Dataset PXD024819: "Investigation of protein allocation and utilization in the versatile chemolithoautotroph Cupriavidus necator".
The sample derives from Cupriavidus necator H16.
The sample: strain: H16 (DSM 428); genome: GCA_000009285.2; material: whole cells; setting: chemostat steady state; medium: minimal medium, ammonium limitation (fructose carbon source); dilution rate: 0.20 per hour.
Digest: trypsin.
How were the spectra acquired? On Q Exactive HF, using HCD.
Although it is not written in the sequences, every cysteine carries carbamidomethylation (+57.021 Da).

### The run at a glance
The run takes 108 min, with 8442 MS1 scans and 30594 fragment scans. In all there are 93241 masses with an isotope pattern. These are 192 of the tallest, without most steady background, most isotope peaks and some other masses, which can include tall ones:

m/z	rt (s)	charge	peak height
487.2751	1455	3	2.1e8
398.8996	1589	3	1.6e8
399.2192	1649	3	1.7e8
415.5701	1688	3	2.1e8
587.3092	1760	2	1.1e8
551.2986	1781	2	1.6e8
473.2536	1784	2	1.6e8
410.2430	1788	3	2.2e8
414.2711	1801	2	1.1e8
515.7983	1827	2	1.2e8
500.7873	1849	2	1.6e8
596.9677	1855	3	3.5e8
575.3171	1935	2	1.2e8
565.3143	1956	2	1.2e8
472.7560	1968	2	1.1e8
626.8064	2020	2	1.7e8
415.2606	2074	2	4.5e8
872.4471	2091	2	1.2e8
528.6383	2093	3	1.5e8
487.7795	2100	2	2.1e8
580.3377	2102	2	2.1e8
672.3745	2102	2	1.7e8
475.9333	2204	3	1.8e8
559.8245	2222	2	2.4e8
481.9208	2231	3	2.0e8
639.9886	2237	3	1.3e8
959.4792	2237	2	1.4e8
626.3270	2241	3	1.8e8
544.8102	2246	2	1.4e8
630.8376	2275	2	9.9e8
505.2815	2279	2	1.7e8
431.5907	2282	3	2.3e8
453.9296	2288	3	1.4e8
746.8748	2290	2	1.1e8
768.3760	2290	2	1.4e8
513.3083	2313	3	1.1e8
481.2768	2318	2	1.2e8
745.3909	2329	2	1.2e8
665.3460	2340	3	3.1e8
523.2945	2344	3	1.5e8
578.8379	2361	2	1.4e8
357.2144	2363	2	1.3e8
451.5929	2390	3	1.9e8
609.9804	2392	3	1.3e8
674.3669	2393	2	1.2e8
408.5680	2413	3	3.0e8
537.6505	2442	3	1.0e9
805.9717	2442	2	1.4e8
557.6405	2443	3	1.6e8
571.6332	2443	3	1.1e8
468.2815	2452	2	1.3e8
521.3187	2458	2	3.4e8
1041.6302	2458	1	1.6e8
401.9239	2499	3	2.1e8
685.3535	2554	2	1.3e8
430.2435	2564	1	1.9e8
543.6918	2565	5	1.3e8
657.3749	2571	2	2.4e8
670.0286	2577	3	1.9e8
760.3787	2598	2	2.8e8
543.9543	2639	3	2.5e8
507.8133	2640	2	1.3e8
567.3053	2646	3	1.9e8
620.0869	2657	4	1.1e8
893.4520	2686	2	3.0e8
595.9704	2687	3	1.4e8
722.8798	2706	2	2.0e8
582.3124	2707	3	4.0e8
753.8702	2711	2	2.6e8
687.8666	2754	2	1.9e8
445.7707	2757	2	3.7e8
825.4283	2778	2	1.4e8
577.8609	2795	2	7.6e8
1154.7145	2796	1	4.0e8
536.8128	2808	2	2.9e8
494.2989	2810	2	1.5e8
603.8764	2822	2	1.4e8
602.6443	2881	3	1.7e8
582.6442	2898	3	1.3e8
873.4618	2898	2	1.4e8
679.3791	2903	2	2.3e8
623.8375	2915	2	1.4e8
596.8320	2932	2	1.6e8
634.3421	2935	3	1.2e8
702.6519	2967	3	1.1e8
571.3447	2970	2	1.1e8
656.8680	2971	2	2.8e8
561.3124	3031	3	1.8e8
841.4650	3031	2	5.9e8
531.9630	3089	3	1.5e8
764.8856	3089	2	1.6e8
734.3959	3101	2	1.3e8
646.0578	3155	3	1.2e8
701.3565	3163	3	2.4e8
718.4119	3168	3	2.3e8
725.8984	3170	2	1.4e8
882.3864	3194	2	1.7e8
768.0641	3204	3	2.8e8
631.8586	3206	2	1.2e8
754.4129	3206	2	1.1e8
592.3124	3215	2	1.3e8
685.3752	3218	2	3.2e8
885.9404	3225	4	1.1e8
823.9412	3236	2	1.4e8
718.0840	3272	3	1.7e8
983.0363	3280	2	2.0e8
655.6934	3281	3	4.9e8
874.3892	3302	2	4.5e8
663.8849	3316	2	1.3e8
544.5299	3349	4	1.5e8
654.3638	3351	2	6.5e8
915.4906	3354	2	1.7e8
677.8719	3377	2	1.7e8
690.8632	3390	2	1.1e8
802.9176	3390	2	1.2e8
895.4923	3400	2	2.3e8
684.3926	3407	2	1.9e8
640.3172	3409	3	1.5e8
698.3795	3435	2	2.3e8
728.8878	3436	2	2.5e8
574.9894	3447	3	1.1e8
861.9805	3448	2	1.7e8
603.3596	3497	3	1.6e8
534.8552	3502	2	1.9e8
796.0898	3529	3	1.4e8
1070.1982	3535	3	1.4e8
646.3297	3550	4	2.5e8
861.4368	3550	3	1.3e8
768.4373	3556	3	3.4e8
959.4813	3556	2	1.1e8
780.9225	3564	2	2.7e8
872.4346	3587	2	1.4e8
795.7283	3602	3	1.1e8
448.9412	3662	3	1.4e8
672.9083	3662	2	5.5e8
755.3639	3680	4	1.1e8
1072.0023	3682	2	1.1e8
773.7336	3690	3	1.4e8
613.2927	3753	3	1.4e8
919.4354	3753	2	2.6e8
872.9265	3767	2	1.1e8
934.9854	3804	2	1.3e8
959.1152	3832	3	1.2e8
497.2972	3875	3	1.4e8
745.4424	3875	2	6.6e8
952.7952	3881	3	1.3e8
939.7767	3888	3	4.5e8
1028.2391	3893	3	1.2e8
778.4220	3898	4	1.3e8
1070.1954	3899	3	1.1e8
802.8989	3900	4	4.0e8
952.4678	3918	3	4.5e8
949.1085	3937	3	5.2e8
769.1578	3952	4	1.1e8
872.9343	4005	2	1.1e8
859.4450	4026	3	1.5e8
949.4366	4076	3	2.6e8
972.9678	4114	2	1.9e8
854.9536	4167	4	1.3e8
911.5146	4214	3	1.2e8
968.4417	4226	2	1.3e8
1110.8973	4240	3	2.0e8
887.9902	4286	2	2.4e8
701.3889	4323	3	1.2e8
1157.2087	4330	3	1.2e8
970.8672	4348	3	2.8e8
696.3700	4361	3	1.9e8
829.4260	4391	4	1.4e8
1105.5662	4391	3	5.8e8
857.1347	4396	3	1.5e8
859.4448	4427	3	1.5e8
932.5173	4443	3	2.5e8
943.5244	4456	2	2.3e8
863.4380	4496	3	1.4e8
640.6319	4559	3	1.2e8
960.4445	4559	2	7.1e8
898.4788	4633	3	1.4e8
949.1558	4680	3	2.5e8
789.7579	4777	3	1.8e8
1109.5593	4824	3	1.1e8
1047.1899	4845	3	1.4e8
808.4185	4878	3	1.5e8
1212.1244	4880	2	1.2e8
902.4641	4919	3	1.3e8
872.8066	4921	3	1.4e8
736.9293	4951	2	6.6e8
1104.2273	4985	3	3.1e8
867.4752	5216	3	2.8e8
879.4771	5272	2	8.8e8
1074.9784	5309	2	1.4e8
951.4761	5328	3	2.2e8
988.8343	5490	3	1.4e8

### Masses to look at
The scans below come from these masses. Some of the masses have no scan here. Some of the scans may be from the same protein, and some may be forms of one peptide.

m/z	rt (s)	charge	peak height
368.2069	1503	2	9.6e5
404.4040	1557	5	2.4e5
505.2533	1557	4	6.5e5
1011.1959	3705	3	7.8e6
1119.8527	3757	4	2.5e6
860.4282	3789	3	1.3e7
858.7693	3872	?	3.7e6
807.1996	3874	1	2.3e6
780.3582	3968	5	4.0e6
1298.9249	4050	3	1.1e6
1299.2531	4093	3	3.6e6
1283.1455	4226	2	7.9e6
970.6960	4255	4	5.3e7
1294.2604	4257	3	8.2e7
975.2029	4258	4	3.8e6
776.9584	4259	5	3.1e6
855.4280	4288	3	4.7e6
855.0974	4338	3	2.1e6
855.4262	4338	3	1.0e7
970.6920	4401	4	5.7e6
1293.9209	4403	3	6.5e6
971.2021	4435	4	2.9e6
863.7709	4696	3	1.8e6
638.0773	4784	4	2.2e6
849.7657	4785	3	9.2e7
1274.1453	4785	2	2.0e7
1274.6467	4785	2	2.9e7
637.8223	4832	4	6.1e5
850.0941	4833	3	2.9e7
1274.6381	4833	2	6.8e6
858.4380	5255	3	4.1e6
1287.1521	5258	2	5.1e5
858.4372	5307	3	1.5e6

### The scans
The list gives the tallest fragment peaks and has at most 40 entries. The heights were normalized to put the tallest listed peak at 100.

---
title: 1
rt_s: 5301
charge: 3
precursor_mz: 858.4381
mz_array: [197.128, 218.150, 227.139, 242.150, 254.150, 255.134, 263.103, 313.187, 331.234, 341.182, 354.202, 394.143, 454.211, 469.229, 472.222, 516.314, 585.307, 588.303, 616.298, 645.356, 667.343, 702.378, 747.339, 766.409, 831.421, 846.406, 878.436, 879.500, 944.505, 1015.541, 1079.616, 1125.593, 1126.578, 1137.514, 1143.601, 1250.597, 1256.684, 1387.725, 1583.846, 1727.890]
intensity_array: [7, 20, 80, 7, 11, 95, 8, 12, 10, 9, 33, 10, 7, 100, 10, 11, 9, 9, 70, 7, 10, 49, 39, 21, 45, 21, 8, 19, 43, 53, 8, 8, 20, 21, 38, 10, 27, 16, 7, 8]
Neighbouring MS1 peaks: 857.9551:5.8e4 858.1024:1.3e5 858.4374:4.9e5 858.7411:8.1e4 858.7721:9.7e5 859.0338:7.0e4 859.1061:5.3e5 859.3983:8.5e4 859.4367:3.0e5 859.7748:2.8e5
Proposed peptide: [+26.0157]-DLVDFMVSGPVMIQALEGENAIAK
Probability correct: 90%
Not ruled out: none
Peak labels: 197.128 int. PV; 218.150 y2; 227.139 a2; 242.150 int. IQ; 254.150 int. GPV; 255.134 b2; 263.103 int. DF; 313.187 int. IQA; 331.234 y3; 341.182 int. VSGP; 354.202 b3; 394.143 int. DFM; 469.229 b4; 516.314 y5; 588.303 a5; 616.298 b5; 645.356 y6; 702.378 y7; 747.339 b6; 831.421 y8; 846.406 b7; 944.505 y9; 1015.541 y10; 1125.593 y11-H2O; 1126.578 y11-NH3; 1143.601 y11; 1256.684 y12; 1387.725 y13; 1583.846 y15; 1727.890 y17

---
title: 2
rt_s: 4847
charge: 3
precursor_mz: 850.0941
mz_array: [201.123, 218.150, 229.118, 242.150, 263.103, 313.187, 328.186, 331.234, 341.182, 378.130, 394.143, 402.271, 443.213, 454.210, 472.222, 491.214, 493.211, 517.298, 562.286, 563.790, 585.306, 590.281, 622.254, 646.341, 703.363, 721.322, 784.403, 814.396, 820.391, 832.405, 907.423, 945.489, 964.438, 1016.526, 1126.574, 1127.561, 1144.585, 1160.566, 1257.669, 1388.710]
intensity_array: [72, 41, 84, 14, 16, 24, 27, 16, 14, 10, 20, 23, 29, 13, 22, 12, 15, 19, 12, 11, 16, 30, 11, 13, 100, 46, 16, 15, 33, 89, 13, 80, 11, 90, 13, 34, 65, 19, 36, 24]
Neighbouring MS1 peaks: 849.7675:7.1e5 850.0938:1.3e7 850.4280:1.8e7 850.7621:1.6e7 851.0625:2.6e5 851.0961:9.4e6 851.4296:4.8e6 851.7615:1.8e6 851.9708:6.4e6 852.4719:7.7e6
Proposed peptide: DLVDFMVSGPVMIQALEGEN[+0.9840]AIAK
Probability correct: 99%
Not ruled out: none
Peak labels: 201.123 a2; 218.150 y2; 229.118 b2; 242.150 int. IQ; 263.103 int. DF; 313.187 int. IQA; 328.186 b3; 331.234 y3; 341.182 int. VSGP; 394.143 int. DFM; 402.271 y4; 443.213 b4; 493.211 int. VDFM; 517.298 y5; 562.286 a5; 563.790 y11-H2O²⁺; 590.281 b5; 646.341 y6; 703.363 y7; 721.322 b6; 784.403 y15-NH3²⁺; 814.396 y8-H2O; 820.391 b7; 832.405 y8; 907.423 b8; 945.489 y9; 964.438 b9; 1016.526 y10; 1126.574 y11-H2O; 1127.561 y11-NH3; 1144.585 y11; 1160.566 b11; 1257.669 y12; 1388.710 y13

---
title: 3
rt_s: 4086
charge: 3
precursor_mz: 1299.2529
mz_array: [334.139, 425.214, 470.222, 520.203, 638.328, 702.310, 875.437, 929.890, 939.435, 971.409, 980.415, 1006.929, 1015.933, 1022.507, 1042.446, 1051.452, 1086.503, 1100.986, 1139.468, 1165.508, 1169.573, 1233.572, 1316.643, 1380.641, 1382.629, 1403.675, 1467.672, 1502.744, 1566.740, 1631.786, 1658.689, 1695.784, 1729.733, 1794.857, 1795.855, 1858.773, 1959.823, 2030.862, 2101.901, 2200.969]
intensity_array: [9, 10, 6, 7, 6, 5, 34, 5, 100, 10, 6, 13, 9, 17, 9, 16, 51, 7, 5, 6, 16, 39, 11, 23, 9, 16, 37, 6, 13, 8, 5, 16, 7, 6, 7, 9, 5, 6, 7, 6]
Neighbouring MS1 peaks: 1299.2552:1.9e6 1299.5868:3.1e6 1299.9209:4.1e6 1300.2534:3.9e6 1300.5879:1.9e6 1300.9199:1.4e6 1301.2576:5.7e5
Proposed peptide: ADFADSIDAN[+0.9840]AVHGSDAAETAAVEVSFFFPGM[+15.9949]NVYSR
Probability correct: 70%
Not ruled out: none
Peak labels: 334.139 b3; 425.214 y3; 470.222 y8²⁺; 520.203 b5; 638.328 y5; 702.310 b7-H2O; 875.437 y8-CH4SO; 929.890 b19²⁺; 939.435 y8; 971.409 b20-H2O²⁺; 980.415 b20²⁺; 1006.929 b21-H2O²⁺; 1015.933 b21²⁺; 1022.507 y9-CH4SO; 1042.446 b22-H2O²⁺; 1051.452 b22²⁺; 1086.503 y9; 1100.986 b23²⁺; 1165.508 b24²⁺; 1169.573 y10-CH4SO; 1233.572 y10; 1316.643 y11-CH4SO; 1380.641 y11; 1403.675 y12-CH4SO; 1467.672 y12; 1502.744 y13-CH4SO; 1566.740 y13; 1631.786 y14-CH4SO; 1658.689 b17; 1695.784 y14; 1729.733 b18; 1794.857 y15; 1795.855 y15 iso1; 1858.773 b19; 1959.823 b20; 2030.862 b21; 2101.901 b22; 2200.969 b23

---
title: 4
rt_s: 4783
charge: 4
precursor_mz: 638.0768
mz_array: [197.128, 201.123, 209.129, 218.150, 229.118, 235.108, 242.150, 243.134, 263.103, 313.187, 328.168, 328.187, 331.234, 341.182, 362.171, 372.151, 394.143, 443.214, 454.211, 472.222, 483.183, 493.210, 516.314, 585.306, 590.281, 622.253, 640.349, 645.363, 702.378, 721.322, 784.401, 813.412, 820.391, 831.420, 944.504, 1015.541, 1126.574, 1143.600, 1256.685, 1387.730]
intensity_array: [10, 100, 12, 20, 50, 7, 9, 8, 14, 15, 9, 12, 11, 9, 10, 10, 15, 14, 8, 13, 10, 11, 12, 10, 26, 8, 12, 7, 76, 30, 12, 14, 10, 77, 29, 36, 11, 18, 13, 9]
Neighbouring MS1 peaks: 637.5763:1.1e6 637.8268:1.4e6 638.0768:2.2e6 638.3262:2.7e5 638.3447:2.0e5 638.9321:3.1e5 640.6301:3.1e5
Proposed peptide: DLVDFMVSGPVMIQALEGENAIAK isolated at M+2
Probability correct: 99%
Not ruled out: none
Peak labels: 197.128 int. PV; 201.123 a2; 218.150 y2; 229.118 b2; 235.108 int. DF-CO; 242.150 int. IQ; 243.134 int. LE; 263.103 int. DF; 313.187 int. IQA; 328.168 int. PVM; 328.187 b3; 331.234 y3; 341.182 int. VSGP; 362.171 int. VDF; 372.151 int. GENA; 394.143 int. DFM; 443.214 b4; 493.210 int. VDFM; 516.314 y5; 590.281 b5; 640.349 int. PVMIQA; 645.363 y6; 702.378 y7; 721.322 b6; 813.412 y8-H2O; 820.391 b7; 831.420 y8; 944.504 y9; 1015.541 y10; 1126.574 y11-NH3; 1143.600 y11; 1256.685 y12; 1387.730 y13

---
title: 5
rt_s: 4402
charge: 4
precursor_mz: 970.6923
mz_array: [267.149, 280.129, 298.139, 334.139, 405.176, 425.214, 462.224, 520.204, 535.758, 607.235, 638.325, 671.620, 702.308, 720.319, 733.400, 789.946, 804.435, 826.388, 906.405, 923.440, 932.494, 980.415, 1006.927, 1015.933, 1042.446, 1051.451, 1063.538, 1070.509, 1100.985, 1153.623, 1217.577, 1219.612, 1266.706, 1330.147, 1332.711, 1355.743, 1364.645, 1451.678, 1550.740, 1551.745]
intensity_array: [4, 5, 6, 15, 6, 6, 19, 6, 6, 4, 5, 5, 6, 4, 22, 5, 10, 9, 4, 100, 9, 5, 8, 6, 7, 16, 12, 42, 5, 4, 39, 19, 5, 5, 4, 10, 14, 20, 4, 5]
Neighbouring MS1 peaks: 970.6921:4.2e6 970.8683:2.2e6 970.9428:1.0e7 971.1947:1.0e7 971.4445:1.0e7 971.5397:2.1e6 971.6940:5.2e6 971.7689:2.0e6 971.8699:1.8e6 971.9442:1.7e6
Proposed peptide: ADFADSIDAN[+0.9840]AVHGSDAAETAAVEVSFFFPGMNVYSR
Probability correct: 80%
Not ruled out: none
Peak labels: 334.139 b3; 405.176 b4; 425.214 y3; 462.224 y8²⁺; 520.204 b5; 535.758 y9²⁺; 607.235 b6; 638.325 y5; 702.308 b7-H2O; 720.319 b7; 826.388 y7; 923.440 y8; 980.415 b20²⁺; 1006.927 b21-H2O²⁺; 1015.933 b21²⁺; 1042.446 b22-H2O²⁺; 1051.451 b22²⁺; 1070.509 y9; 1100.985 b23²⁺; 1217.577 y10; 1364.645 y11; 1451.678 y12; 1550.740 y13; 1551.745 y13 iso1

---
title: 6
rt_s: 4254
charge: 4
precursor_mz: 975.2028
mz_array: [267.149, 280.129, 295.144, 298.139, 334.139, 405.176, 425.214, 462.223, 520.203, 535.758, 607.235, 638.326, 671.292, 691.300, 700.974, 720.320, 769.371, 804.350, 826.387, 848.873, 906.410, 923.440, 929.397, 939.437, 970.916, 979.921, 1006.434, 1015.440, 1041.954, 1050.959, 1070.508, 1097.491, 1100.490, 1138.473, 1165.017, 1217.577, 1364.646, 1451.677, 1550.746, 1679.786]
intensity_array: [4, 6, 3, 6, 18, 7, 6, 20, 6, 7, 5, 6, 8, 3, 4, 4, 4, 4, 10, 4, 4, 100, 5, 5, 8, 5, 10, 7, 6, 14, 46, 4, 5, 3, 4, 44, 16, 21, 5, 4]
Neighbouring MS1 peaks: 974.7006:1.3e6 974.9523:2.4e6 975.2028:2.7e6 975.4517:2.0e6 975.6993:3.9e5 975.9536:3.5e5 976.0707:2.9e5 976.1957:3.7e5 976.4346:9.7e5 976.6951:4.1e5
Proposed peptide: ADFADSIDANAVH[+15.9949]GSDAAETAAVEVSFFFPGMNVYSR isolated at M+3
Probability correct: 90%
Not ruled out: none
Peak labels: 267.149 int. FF-CO; 295.144 int. FF; 334.139 b3; 405.176 b4; 425.214 y3; 462.223 y8²⁺; 520.203 b5; 535.758 y9²⁺; 607.235 b6; 638.326 y5; 720.320 b7; 769.371 y6; 826.387 y7; 906.410 y8-NH3; 923.440 y8; 1070.508 y9; 1217.577 y10; 1364.646 y11; 1451.677 y12; 1550.746 y13; 1679.786 y14

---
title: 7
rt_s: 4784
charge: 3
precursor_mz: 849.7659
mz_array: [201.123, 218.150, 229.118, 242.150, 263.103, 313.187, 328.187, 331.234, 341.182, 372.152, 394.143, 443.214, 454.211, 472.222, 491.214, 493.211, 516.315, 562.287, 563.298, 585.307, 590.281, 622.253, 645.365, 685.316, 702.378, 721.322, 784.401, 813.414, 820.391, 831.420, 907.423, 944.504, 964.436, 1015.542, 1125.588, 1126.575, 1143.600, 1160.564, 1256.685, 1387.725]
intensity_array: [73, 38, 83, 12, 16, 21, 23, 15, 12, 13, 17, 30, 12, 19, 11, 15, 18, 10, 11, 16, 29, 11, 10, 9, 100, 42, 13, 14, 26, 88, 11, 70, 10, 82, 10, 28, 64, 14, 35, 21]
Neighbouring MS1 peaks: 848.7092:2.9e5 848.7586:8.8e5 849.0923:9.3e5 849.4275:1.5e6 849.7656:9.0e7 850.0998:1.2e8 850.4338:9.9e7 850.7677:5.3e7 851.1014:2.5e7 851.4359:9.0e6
Against scan 2, the neutral mass is about 0.98 Da lighter. Shared peaks include that scan's b5, b6, b7, b8, b9, b11, y2 and y3. Shifted by that mass: that scan's y5 to 516.315, y7 to 702.378, y8 to 831.420, y9 to 944.504, y10 to 1015.542.
Proposed peptide: DLVDFMVSGPVMIQALEGENAIAK
Probability correct: 99%
Not ruled out: none
Peak labels: 201.123 a2; 218.150 y2; 229.118 b2; 242.150 int. IQ; 263.103 int. DF; 313.187 int. IQA; 328.187 b3; 331.234 y3; 341.182 int. VSGP; 372.152 int. GENA; 394.143 int. DFM; 443.214 b4; 493.211 int. VDFM; 516.315 y5; 562.287 a5; 563.298 y11-H2O²⁺; 590.281 b5; 702.378 y7; 721.322 b6; 813.414 y8-H2O; 820.391 b7; 831.420 y8; 907.423 b8; 944.504 y9; 964.436 b9; 1015.542 y10; 1125.588 y11-H2O; 1126.575 y11-NH3; 1143.600 y11; 1160.564 b11; 1256.685 y12; 1387.725 y13

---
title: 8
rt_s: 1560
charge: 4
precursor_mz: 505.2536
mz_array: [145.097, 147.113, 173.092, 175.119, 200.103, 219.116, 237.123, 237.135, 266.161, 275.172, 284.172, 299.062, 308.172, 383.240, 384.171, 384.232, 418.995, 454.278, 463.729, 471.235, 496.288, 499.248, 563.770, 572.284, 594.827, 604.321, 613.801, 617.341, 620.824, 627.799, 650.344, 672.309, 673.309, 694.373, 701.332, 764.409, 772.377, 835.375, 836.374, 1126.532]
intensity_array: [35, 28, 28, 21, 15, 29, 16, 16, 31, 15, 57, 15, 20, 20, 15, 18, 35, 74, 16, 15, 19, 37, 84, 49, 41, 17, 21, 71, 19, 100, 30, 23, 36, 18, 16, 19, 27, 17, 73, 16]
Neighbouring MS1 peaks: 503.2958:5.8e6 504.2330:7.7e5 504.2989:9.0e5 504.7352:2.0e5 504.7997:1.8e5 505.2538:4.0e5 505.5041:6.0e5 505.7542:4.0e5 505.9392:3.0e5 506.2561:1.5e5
Proposed peptide: M[+15.9949]VHLSRGEAEQFYAVHK
Probability correct: 99%
Not ruled out: none
Peak labels: 147.113 y1; 219.116 a2; 237.135 int. VH; 266.161 y2-H2O; 284.172 y2; 308.172 int. AVH; 383.240 y3; 384.171 b3; 454.278 y4; 463.729 b8²⁺; 471.235 int. YAVH; 499.248 b9²⁺; 563.770 b10²⁺; 617.341 y5; 627.799 b11²⁺; 701.332 b12²⁺; 764.409 y6; 1126.532 b10

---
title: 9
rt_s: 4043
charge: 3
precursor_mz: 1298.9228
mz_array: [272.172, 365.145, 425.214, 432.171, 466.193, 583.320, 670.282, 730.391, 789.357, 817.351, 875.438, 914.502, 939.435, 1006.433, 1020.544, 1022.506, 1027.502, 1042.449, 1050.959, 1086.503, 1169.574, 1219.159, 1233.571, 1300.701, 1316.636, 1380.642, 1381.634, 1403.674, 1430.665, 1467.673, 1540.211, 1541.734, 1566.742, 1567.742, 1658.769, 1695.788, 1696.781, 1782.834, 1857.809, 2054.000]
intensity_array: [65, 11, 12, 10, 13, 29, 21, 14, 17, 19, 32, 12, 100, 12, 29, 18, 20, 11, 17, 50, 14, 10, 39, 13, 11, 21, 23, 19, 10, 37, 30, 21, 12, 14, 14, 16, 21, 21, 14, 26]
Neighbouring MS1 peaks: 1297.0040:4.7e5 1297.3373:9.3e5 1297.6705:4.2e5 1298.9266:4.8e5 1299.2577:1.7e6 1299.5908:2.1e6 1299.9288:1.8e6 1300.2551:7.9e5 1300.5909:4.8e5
Proposed peptide: ADFADSIDANAVHGSDAAETAAVEVSFFFPGM[+15.9949]NVYSR
Probability correct: 90%
Not ruled out: none
Peak labels: 425.214 y3; 875.438 y8-CH4SO; 939.435 y8; 1006.433 b21-H2O²⁺; 1022.506 y9-CH4SO; 1042.449 b22-NH3²⁺; 1050.959 b22²⁺; 1086.503 y9; 1169.574 y10-CH4SO; 1233.571 y10; 1316.636 y11-CH4SO; 1380.642 y11; 1381.634 y11 iso1; 1403.674 y12-CH4SO; 1467.673 y12; 1566.742 y13; 1567.742 y13 iso1; 1695.788 y14; 1696.781 y14 iso1

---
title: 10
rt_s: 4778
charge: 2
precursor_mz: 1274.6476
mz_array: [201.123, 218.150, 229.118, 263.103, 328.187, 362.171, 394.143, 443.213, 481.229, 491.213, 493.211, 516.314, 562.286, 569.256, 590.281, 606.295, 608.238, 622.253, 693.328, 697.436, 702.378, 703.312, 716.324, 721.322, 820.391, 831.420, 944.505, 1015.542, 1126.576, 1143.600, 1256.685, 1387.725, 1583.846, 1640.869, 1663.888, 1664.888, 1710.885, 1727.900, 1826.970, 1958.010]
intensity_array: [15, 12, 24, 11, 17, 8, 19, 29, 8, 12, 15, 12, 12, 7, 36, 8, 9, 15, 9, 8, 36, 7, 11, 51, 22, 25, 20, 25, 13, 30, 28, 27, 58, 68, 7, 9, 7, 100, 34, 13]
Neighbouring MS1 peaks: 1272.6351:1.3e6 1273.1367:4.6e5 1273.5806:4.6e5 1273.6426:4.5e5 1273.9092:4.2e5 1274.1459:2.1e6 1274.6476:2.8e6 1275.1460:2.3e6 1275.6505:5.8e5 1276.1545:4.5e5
Proposed peptide: DLVDFMVSGPVMIQALEGENAIAK isolated at M+1
Probability correct: 99%
Not ruled out: none
Peak labels: 201.123 a2; 218.150 y2; 229.118 b2; 263.103 int. DF; 328.187 b3; 362.171 int. VDF; 394.143 int. DFM; 443.213 b4; 493.211 int. VDFM; 516.314 y5; 562.286 a5; 590.281 b5; 693.328 a6; 702.378 y7; 703.312 b6-H2O; 721.322 b6; 820.391 b7; 831.420 y8; 944.505 y9; 1015.542 y10; 1126.576 y11-NH3; 1143.600 y11; 1256.685 y12; 1387.725 y13; 1583.846 y15; 1640.869 y16; 1710.885 y17-NH3; 1727.900 y17; 1826.970 y18; 1958.010 y19

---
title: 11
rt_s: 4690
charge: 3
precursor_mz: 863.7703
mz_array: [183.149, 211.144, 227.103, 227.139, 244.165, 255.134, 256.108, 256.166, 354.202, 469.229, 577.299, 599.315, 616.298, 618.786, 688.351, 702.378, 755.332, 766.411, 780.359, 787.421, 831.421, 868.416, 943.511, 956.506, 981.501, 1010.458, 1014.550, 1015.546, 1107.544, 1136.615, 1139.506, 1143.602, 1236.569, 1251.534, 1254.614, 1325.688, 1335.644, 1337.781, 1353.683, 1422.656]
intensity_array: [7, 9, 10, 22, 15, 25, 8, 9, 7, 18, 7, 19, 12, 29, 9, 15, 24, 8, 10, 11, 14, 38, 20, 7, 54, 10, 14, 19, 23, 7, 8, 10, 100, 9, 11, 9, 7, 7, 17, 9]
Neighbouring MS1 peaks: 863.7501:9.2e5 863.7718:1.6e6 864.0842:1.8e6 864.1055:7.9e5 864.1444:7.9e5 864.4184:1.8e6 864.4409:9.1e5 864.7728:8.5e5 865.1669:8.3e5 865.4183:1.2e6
Proposed peptide: [+26.0157]-DLVDFMVSGPVM[+15.9949]IQALEGENAIAK
Probability correct: 20%
Not ruled out: [+26.0157]-DLVDFM[+15.9949]VSGPVMIQALEGENAIAK 20%
Peak labels for the first candidate: 227.139 a2; 255.134 b2; 256.166 int. AIA; 354.202 b3; 469.229 b4; 616.298 b5; 702.378 y7; 831.421 y8; 1015.546 y10; 1143.602 y11

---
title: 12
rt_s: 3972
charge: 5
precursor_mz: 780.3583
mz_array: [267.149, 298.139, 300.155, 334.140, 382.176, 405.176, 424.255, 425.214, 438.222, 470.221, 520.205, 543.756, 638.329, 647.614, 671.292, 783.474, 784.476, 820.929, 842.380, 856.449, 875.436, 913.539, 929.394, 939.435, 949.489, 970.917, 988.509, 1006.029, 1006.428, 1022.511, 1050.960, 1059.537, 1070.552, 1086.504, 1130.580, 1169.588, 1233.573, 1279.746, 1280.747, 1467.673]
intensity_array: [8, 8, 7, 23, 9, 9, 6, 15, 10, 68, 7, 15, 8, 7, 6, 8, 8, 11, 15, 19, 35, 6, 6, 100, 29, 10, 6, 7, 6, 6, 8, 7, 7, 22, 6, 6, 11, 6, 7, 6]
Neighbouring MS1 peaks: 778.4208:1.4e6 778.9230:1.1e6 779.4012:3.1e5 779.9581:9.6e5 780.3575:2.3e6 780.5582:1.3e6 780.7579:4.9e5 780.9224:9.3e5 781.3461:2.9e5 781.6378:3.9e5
Proposed peptide: ADFADSIDANAVHGSDAAETAAVEVSFFFPGM[+15.9949]NVYSR isolated at M+3
Probability correct: 90%
Not ruled out: none
Peak labels: 300.155 int. IDA; 334.140 b3; 382.176 int. SFF; 405.176 b4; 425.214 y3; 438.222 y8-CH4SO²⁺; 470.221 y8²⁺; 520.205 b5; 543.756 y9²⁺; 638.329 y5; 842.380 y7; 875.436 y8-CH4SO; 929.394 b19²⁺; 939.435 y8; 970.917 b20-H2O²⁺; 1006.428 b21-H2O²⁺; 1022.511 y9-CH4SO; 1050.960 b22²⁺; 1086.504 y9; 1233.573 y10; 1467.673 y12

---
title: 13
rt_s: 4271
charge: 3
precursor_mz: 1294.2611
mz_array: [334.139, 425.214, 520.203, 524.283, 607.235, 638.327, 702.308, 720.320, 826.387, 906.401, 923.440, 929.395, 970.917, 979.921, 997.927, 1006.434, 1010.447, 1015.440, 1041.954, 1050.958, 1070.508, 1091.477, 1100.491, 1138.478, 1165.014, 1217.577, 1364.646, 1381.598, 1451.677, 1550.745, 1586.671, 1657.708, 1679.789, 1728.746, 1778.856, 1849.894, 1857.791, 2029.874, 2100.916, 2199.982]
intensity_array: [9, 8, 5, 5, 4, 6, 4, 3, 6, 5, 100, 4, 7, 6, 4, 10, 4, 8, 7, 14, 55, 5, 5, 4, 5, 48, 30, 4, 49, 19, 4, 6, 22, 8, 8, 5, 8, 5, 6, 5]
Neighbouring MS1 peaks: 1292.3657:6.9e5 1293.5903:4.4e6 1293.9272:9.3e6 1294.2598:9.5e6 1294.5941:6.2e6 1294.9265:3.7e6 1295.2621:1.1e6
Proposed peptide: ADFADSIDANAVHGSDAAETAAVEVSFFFPGMNVYSR isolated at M+2
Probability correct: 99%
Not ruled out: none
Peak labels: 334.139 b3; 425.214 y3; 520.203 b5; 524.283 y4; 607.235 b6; 638.327 y5; 702.308 b7-H2O; 720.320 b7; 826.387 y7; 923.440 y8; 929.395 b19²⁺; 970.917 b20-H2O²⁺; 979.921 b20²⁺; 1006.434 b21-H2O²⁺; 1015.440 b21²⁺; 1041.954 b22-H2O²⁺; 1050.958 b22²⁺; 1070.508 y9; 1100.491 b23²⁺; 1165.014 b24²⁺; 1217.577 y10; 1364.646 y11; 1451.677 y12; 1550.745 y13; 1586.671 b16; 1657.708 b17; 1679.789 y14; 1728.746 b18; 1778.856 y15; 1849.894 y16; 1857.791 b19; 2029.874 b21; 2100.916 b22; 2199.982 b23

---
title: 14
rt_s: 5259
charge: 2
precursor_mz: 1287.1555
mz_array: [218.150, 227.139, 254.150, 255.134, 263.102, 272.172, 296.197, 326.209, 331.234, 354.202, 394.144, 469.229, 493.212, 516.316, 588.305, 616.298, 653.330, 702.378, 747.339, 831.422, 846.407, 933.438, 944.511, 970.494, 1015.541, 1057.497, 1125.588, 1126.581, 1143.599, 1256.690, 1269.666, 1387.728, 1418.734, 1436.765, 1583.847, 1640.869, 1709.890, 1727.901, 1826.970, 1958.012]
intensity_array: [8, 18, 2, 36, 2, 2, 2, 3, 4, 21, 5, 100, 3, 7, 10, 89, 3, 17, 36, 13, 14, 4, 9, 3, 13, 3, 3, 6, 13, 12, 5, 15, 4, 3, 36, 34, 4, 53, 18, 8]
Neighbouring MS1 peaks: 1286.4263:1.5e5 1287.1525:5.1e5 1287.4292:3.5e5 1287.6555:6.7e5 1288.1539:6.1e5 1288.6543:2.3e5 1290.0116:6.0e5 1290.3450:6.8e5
The same neutral mass as scan 1, in a different charge state. Shared peaks include that scan's y8, y9, y10, y11, y12, y13, y15 and y17.
Proposed peptide: [+26.0157]-DLVDFMVSGPVMIQALEGENAIAK
Probability correct: 90%
Not ruled out: none
Peak labels: 218.150 y2; 227.139 a2; 254.150 int. GPV; 255.134 b2; 263.102 int. DF; 326.209 a3; 331.234 y3; 354.202 b3; 394.144 int. DFM; 469.229 b4; 493.212 int. VDFM; 516.316 y5; 588.305 a5; 616.298 b5; 702.378 y7; 747.339 b6; 831.422 y8; 846.407 b7; 933.438 b8; 944.511 y9; 970.494 y19-H2O²⁺; 1015.541 y10; 1125.588 y11-H2O; 1126.581 y11-NH3; 1143.599 y11; 1256.690 y12; 1387.728 y13; 1583.847 y15; 1640.869 y16; 1709.890 y17-H2O; 1727.901 y17; 1826.970 y18; 1958.012 y19

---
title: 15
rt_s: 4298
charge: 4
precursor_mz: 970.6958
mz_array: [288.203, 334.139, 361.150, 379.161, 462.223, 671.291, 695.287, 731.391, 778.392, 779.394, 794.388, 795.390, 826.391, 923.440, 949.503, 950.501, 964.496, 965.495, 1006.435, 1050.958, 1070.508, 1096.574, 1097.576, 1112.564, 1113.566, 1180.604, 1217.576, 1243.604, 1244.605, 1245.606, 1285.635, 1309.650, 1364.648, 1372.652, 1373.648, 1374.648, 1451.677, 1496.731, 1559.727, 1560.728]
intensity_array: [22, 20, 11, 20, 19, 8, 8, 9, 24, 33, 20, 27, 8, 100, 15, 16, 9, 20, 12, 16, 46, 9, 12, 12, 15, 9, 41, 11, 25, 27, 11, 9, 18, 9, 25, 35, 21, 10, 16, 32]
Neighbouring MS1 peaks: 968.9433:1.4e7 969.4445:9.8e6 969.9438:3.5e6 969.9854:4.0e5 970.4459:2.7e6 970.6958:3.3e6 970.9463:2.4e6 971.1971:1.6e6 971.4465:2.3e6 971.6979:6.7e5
Proposed peptide: ADFADSIDANAVHGSDAAETAAVEVSFFFPGMNVYSR isolated at M+1
Probability correct: 60%
Not ruled out: none
Peak labels: 334.139 b3; 462.223 y8²⁺; 826.391 y7; 923.440 y8; 1006.435 b21-H2O²⁺; 1050.958 b22²⁺; 1070.508 y9; 1217.576 y10; 1364.648 y11; 1451.677 y12

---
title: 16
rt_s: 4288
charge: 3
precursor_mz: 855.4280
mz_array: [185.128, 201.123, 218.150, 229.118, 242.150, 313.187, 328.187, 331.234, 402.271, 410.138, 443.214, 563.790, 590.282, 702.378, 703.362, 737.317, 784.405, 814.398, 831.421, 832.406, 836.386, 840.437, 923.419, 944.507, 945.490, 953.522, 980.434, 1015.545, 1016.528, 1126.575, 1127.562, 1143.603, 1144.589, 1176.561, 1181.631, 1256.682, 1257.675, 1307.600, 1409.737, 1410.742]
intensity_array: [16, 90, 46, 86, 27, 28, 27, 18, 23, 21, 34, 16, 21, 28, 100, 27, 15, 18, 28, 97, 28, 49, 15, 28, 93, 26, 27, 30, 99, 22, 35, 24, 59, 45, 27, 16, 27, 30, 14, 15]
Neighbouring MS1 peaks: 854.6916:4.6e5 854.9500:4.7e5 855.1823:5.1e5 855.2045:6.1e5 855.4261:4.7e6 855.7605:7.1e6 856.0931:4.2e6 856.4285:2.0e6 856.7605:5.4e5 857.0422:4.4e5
Compared with scan 2, the neutral mass is about 16.00 Da heavier. Recurring here: scan 2's y3, y4, y7, y8, y9, y10, y11 and y12. Moved by the same mass: scan 2's b6 to 737.317, b7 to 836.386, b8 to 923.419, b9 to 980.434, b11 to 1176.561.
Proposed peptide: DLVDFM[+15.9949]VSGPVMIQALEGEN[+0.9840]AIAK
Probability correct: 95%
Not ruled out: none
Peak labels: 185.128 int. AL; 201.123 a2; 218.150 y2; 229.118 b2; 242.150 int. IQ; 313.187 int. IQA; 328.187 b3; 331.234 y3; 402.271 y4; 410.138 int. DFM[+15.9949]; 443.214 b4; 563.790 y11-H2O²⁺; 590.282 b5; 703.362 y7; 737.317 b6; 784.405 y15-NH3²⁺; 814.398 y8-H2O; 832.406 y8; 836.386 b7; 923.419 b8; 945.490 y9; 980.434 b9; 1016.528 y10; 1126.575 y11-H2O; 1127.562 y11-NH3; 1144.589 y11; 1176.561 b11; 1257.675 y12; 1307.600 b12

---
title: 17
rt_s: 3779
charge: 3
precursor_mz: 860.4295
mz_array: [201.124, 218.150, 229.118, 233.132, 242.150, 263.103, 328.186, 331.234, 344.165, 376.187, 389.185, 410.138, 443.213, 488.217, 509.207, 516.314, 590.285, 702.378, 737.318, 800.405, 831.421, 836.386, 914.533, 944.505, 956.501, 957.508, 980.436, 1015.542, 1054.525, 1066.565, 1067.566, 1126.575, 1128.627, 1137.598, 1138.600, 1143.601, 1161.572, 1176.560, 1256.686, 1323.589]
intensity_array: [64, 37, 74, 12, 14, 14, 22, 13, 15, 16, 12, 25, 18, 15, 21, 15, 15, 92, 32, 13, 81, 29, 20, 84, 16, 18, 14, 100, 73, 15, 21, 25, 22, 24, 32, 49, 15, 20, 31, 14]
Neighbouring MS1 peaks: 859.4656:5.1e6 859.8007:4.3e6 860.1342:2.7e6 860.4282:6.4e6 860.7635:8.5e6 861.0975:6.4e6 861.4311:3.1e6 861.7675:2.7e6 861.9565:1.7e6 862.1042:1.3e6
Compared with scan 16, this peptide measures about 15.00 Da heavier. The peaks in common include that scan's b4, b5, b6, b7, b9, b11, y2 and y3.
Proposed peptide: DLVDFM[+15.9949]VSGPVM[+15.9949]IQALEGENAIAK
Probability correct: 99%
Not ruled out: none
Peak labels: 201.124 a2; 218.150 y2; 229.118 b2; 242.150 int. IQ; 263.103 int. DF; 328.186 b3; 331.234 y3; 344.165 int. PVM[+15.9949]; 389.185 int. M[+15.9949]IQ; 410.138 int. DFM[+15.9949]; 443.213 b4; 509.207 int. VDFM[+15.9949]; 516.314 y5; 590.285 b5; 702.378 y7; 737.318 b6; 831.421 y8; 836.386 b7; 944.505 y9; 980.436 b9; 1015.542 y10; 1126.575 y11-NH3; 1143.601 y11; 1176.560 b11; 1256.686 y12; 1323.589 b12

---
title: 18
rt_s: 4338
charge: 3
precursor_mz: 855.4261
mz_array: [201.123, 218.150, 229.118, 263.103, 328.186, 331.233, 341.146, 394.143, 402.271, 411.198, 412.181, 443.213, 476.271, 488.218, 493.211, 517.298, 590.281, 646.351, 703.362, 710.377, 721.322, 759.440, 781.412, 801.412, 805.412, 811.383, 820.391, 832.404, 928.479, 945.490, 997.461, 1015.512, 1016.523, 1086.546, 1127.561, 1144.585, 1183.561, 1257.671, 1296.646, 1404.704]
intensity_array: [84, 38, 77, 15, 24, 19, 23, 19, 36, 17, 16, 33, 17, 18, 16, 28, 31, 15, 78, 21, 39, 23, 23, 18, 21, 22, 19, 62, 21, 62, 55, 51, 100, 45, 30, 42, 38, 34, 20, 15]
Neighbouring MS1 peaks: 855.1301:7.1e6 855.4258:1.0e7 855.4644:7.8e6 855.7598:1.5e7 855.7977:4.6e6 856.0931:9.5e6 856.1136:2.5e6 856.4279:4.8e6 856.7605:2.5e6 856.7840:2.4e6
The same precursor as scan 16. A modification may sit on another residue here, which would move the fragments between the two sites. The peaks in common include that scan's y3, y4, y7, y8, y9, y10, y11 and y12.
Proposed peptide: DLVDFMVSGPVM[+15.9949]IQALEGEN[+0.9840]AIAK
Probability correct: 99%
Not ruled out: none
Peak labels: 201.123 a2; 218.150 y2; 229.118 b2; 263.103 int. DF; 328.186 b3; 331.233 y3; 394.143 int. DFM; 402.271 y4; 443.213 b4; 493.211 int. VDFM; 517.298 y5; 590.281 b5; 703.362 y7; 721.322 b6; 820.391 b7; 832.404 y8; 945.490 y9; 1016.523 y10; 1127.561 y11-NH3; 1144.585 y11; 1257.671 y12; 1404.704 y13

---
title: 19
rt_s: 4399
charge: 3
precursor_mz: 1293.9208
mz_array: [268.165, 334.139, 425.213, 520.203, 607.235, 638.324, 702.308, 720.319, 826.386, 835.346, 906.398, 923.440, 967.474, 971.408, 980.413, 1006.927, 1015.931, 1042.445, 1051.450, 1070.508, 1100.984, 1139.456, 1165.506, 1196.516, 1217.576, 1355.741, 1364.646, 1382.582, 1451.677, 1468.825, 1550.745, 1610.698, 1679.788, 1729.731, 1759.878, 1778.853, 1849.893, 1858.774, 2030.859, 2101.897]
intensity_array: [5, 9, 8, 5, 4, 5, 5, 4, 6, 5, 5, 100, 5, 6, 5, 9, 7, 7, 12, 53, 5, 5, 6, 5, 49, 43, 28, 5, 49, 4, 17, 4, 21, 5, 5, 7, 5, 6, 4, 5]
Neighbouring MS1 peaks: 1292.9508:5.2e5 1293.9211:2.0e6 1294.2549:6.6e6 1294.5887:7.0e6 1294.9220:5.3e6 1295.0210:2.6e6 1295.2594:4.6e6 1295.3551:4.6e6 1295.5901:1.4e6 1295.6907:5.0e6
Proposed peptide: ADFADSIDAN[+0.9840]AVHGSDAAETAAVEVSFFFPGMNVYSR
Probability correct: 80%
Not ruled out: none
Peak labels: 334.139 b3; 425.213 y3; 520.203 b5; 607.235 b6; 638.324 y5; 702.308 b7-H2O; 720.319 b7; 826.386 y7; 835.346 b8; 923.440 y8; 971.408 b20-H2O²⁺; 980.413 b20²⁺; 1006.927 b21-H2O²⁺; 1015.931 b21²⁺; 1042.445 b22-H2O²⁺; 1051.450 b22²⁺; 1070.508 y9; 1100.984 b23²⁺; 1165.506 b24²⁺; 1217.576 y10; 1364.646 y11; 1451.677 y12; 1550.745 y13; 1679.788 y14; 1729.731 b18; 1778.853 y15; 1849.893 y16; 1858.774 b19; 2030.859 b21; 2101.897 b22

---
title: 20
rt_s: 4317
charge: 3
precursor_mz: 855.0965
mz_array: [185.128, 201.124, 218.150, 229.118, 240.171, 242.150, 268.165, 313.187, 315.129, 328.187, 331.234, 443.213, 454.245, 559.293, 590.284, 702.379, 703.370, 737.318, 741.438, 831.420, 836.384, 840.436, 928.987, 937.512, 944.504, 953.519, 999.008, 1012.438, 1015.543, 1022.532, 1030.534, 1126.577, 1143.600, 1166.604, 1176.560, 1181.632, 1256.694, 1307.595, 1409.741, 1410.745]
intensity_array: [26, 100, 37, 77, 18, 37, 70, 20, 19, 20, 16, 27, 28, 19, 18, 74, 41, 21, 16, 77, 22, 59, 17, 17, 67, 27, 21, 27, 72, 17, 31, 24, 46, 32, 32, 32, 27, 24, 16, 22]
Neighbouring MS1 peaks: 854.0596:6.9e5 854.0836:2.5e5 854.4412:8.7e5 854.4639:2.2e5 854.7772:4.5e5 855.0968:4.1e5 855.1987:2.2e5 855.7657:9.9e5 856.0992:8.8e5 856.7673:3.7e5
Against scan 17, this peptide measures about 16.00 Da lighter. The peaks in common include that scan's y2, y3, y7, y8, y9, y10, y11 and y12. Moved by the same mass: scan 17's b12 to 1307.595.
Proposed peptide: DLVDFM[+15.9949]VSGPVMIQALEGENAIAK
Probability correct: 99%
Not ruled out: none
Peak labels: 185.128 int. AL; 201.124 a2; 218.150 y2; 229.118 b2; 242.150 int. IQ; 313.187 int. IQA; 315.129 int. ENA; 328.187 b3; 331.234 y3; 443.213 b4; 590.284 b5; 702.379 y7; 737.318 b6; 831.420 y8; 836.384 b7; 944.504 y9; 1015.543 y10; 1126.577 y11-NH3; 1143.600 y11; 1176.560 b11; 1256.694 y12; 1307.595 b12

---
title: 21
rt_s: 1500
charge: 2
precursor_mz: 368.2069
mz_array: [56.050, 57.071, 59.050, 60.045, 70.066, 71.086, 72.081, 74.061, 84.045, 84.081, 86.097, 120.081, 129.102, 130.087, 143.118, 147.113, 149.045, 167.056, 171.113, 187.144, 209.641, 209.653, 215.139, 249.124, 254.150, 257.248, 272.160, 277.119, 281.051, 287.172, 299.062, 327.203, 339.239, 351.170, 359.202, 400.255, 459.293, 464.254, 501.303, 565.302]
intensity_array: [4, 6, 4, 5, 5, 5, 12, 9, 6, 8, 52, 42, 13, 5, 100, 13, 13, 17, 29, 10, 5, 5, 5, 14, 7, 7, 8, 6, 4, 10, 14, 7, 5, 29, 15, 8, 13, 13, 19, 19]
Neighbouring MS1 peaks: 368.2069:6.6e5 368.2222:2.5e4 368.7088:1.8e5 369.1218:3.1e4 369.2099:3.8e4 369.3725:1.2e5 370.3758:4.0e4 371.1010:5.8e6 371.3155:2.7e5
Proposed peptide: FEAAGLK
Probability correct: 50%
Not ruled out: GLTLGM[+15.9949]K 25%
Peak labels for the first candidate: 84.045 imm E-H2O; 84.081 imm K-NH3; 86.097 imm L/I; 120.081 imm F; 129.102 y1-H2O; 130.087 y1-NH3; 147.113 y1; 249.124 a2; 277.119 b2; 359.202 precursor-H2O²⁺; 459.293 y5

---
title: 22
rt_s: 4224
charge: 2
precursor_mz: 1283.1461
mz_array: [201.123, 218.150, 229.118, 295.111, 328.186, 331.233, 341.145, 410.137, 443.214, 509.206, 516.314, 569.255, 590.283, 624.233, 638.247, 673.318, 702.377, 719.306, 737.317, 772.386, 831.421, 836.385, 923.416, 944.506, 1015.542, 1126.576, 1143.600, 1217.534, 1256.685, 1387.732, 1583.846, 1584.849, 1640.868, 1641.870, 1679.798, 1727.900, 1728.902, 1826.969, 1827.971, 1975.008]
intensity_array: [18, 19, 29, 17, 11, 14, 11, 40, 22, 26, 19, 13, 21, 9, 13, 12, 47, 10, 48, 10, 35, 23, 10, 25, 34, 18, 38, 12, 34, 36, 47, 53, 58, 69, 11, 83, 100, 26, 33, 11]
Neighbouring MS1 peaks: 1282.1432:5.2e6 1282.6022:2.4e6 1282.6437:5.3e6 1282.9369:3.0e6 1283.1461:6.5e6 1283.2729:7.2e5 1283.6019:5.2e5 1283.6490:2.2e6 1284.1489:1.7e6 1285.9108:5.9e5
Proposed peptide: DLVDFM[+15.9949]VSGPVMIQALEGENAIAK isolated at M+2
Probability correct: 99%
Not ruled out: none
Peak labels: 201.123 a2; 218.150 y2; 229.118 b2; 295.111 int. FM[+15.9949]; 328.186 b3; 331.233 y3; 410.137 int. DFM[+15.9949]; 443.214 b4; 509.206 int. VDFM[+15.9949]; 516.314 y5; 590.283 b5; 673.318 b6-CH4SO; 702.377 y7; 719.306 b6-H2O; 737.317 b6; 772.386 b7-CH4SO; 831.421 y8; 836.385 b7; 923.416 b8; 944.506 y9; 1015.542 y10; 1126.576 y11-NH3; 1143.600 y11; 1256.685 y12; 1387.732 y13; 1583.846 y15; 1584.849 y15 iso1; 1640.868 y16; 1641.870 y16 iso1; 1727.900 y17; 1728.902 y17 iso1; 1826.969 y18; 1827.971 y18 iso1

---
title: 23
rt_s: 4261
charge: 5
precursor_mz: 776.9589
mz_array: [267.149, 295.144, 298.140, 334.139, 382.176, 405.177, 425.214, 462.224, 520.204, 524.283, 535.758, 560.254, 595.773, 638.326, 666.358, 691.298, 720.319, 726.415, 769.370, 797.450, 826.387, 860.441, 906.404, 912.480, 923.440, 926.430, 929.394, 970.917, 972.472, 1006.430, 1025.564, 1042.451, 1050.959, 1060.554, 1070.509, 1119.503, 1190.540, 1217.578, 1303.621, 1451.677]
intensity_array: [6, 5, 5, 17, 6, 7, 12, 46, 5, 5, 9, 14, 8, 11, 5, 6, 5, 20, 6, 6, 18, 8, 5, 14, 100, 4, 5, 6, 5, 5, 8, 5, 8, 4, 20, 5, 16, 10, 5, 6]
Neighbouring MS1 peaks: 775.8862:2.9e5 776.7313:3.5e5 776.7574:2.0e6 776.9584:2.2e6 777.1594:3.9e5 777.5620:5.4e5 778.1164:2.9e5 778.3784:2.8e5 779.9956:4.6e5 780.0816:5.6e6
Proposed peptide: ADFADSIDANAVHGSDAAETAAVEVSFFFPGMNVYSR isolated at M+2
Probability correct: 90%
Not ruled out: none
Peak labels: 267.149 int. FF-CO; 295.144 int. FF; 334.139 b3; 382.176 int. SFF; 405.177 b4; 425.214 y3; 462.224 y8²⁺; 520.204 b5; 524.283 y4; 535.758 y9²⁺; 638.326 y5; 720.319 b7; 769.370 y6; 826.387 y7; 923.440 y8; 929.394 b19²⁺; 970.917 b20-H2O²⁺; 1006.430 b21-H2O²⁺; 1042.451 b22-NH3²⁺; 1050.959 b22²⁺; 1070.509 y9; 1190.540 b12; 1217.578 y10; 1451.677 y12

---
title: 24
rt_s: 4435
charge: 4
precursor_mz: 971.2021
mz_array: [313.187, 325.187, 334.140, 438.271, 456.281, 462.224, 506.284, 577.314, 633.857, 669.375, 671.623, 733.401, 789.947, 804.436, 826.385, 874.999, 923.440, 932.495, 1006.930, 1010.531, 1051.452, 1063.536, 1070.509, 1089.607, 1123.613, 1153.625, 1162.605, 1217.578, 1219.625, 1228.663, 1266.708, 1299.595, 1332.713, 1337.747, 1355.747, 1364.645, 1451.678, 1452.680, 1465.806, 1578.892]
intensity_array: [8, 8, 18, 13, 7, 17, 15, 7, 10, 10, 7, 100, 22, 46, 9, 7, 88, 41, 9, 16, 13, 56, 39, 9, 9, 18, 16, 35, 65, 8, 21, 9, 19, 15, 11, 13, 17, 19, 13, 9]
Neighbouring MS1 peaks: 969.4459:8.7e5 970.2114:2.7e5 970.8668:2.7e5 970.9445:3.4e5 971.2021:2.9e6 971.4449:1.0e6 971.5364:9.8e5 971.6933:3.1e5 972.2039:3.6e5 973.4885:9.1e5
Proposed peptide: ADFADSIDANAVHGSDAAETAAVEVSFFFPGMNVYSR isolated at M+3
Probability correct: 50%
Not ruled out: ADFADSIDAN[+0.9840]AVHGSDAAETAAVEVSFFFPGMNVYSR isolated at M+2 10%
Peak labels for the first candidate: 334.140 b3; 462.224 y8²⁺; 826.385 y7; 923.440 y8; 1006.930 b21-NH3²⁺; 1070.509 y9; 1217.578 y10; 1364.645 y11; 1451.678 y12; 1452.680 y12 iso1

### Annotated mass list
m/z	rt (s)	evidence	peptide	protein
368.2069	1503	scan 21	FEAAGLK (only a guess)	ndk, if the peptide is right
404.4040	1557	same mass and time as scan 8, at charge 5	M[+15.9949]VHLSRGEAEQFYAVHK	ndk
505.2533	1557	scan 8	M[+15.9949]VHLSRGEAEQFYAVHK	ndk
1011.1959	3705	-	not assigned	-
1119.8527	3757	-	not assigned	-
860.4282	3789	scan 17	DLVDFM[+15.9949]VSGPVM[+15.9949]IQALEGENAIAK	ndk
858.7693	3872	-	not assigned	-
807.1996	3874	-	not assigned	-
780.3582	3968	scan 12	ADFADSIDANAVHGSDAAETAAVEVSFFFPGM[+15.9949]NVYSR isolated at M+3	ndk
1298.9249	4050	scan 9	ADFADSIDANAVHGSDAAETAAVEVSFFFPGM[+15.9949]NVYSR	ndk
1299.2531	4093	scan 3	ADFADSIDAN[+0.9840]AVHGSDAAETAAVEVSFFFPGM[+15.9949]NVYSR (uncertain)	ndk, if the peptide is right
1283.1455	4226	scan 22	DLVDFM[+15.9949]VSGPVMIQALEGENAIAK isolated at M+2	ndk
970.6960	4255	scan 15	ADFADSIDANAVHGSDAAETAAVEVSFFFPGMNVYSR isolated at M+1 (uncertain)	ndk, if the peptide is right
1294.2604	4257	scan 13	ADFADSIDANAVHGSDAAETAAVEVSFFFPGMNVYSR isolated at M+2	ndk
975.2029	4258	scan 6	ADFADSIDANAVH[+15.9949]GSDAAETAAVEVSFFFPGMNVYSR isolated at M+3	ndk
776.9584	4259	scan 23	ADFADSIDANAVHGSDAAETAAVEVSFFFPGMNVYSR isolated at M+2	ndk
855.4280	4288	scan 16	DLVDFM[+15.9949]VSGPVMIQALEGEN[+0.9840]AIAK	ndk
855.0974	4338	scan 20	DLVDFM[+15.9949]VSGPVMIQALEGENAIAK	ndk
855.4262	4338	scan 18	DLVDFMVSGPVM[+15.9949]IQALEGEN[+0.9840]AIAK	ndk
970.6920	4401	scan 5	ADFADSIDAN[+0.9840]AVHGSDAAETAAVEVSFFFPGMNVYSR (uncertain)	ndk, if the peptide is right
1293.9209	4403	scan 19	ADFADSIDAN[+0.9840]AVHGSDAAETAAVEVSFFFPGMNVYSR (uncertain)	ndk, if the peptide is right
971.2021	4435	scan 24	ADFADSIDANAVHGSDAAETAAVEVSFFFPGMNVYSR isolated at M+3 (only a guess)	ndk, if the peptide is right
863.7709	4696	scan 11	[+26.0157]-DLVDFMVSGPVM[+15.9949]IQALEGENAIAK (only a guess)	ndk, if the peptide is right
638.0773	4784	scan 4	DLVDFMVSGPVMIQALEGENAIAK isolated at M+2	ndk
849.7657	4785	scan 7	DLVDFMVSGPVMIQALEGENAIAK	ndk
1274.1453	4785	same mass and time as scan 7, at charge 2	DLVDFMVSGPVMIQALEGENAIAK	ndk
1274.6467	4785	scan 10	DLVDFMVSGPVMIQALEGENAIAK isolated at M+1	ndk
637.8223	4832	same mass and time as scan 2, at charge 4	DLVDFMVSGPVMIQALEGEN[+0.9840]AIAK	ndk
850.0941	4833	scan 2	DLVDFMVSGPVMIQALEGEN[+0.9840]AIAK	ndk
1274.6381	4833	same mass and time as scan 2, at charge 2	DLVDFMVSGPVMIQALEGEN[+0.9840]AIAK	ndk
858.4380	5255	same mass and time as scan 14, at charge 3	[+26.0157]-DLVDFMVSGPVMIQALEGENAIAK	ndk
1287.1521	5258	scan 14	[+26.0157]-DLVDFMVSGPVMIQALEGENAIAK	ndk
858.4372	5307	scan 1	[+26.0157]-DLVDFMVSGPVMIQALEGENAIAK	ndk

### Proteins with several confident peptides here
- Scans 1, 2, 4, 6, 7, 8, 9, 10, 12, 13, 14, 16, 17, 18, 20, 22 and 23: 3 peptides of Nucleoside diphosphate kinase (ndk, Q0K958). These scans cover residues 39-55, 62-85 and 105-141 of its 141 residues. Scans 3, 5, 11, 15, 19, 21 and 24 may belong here too.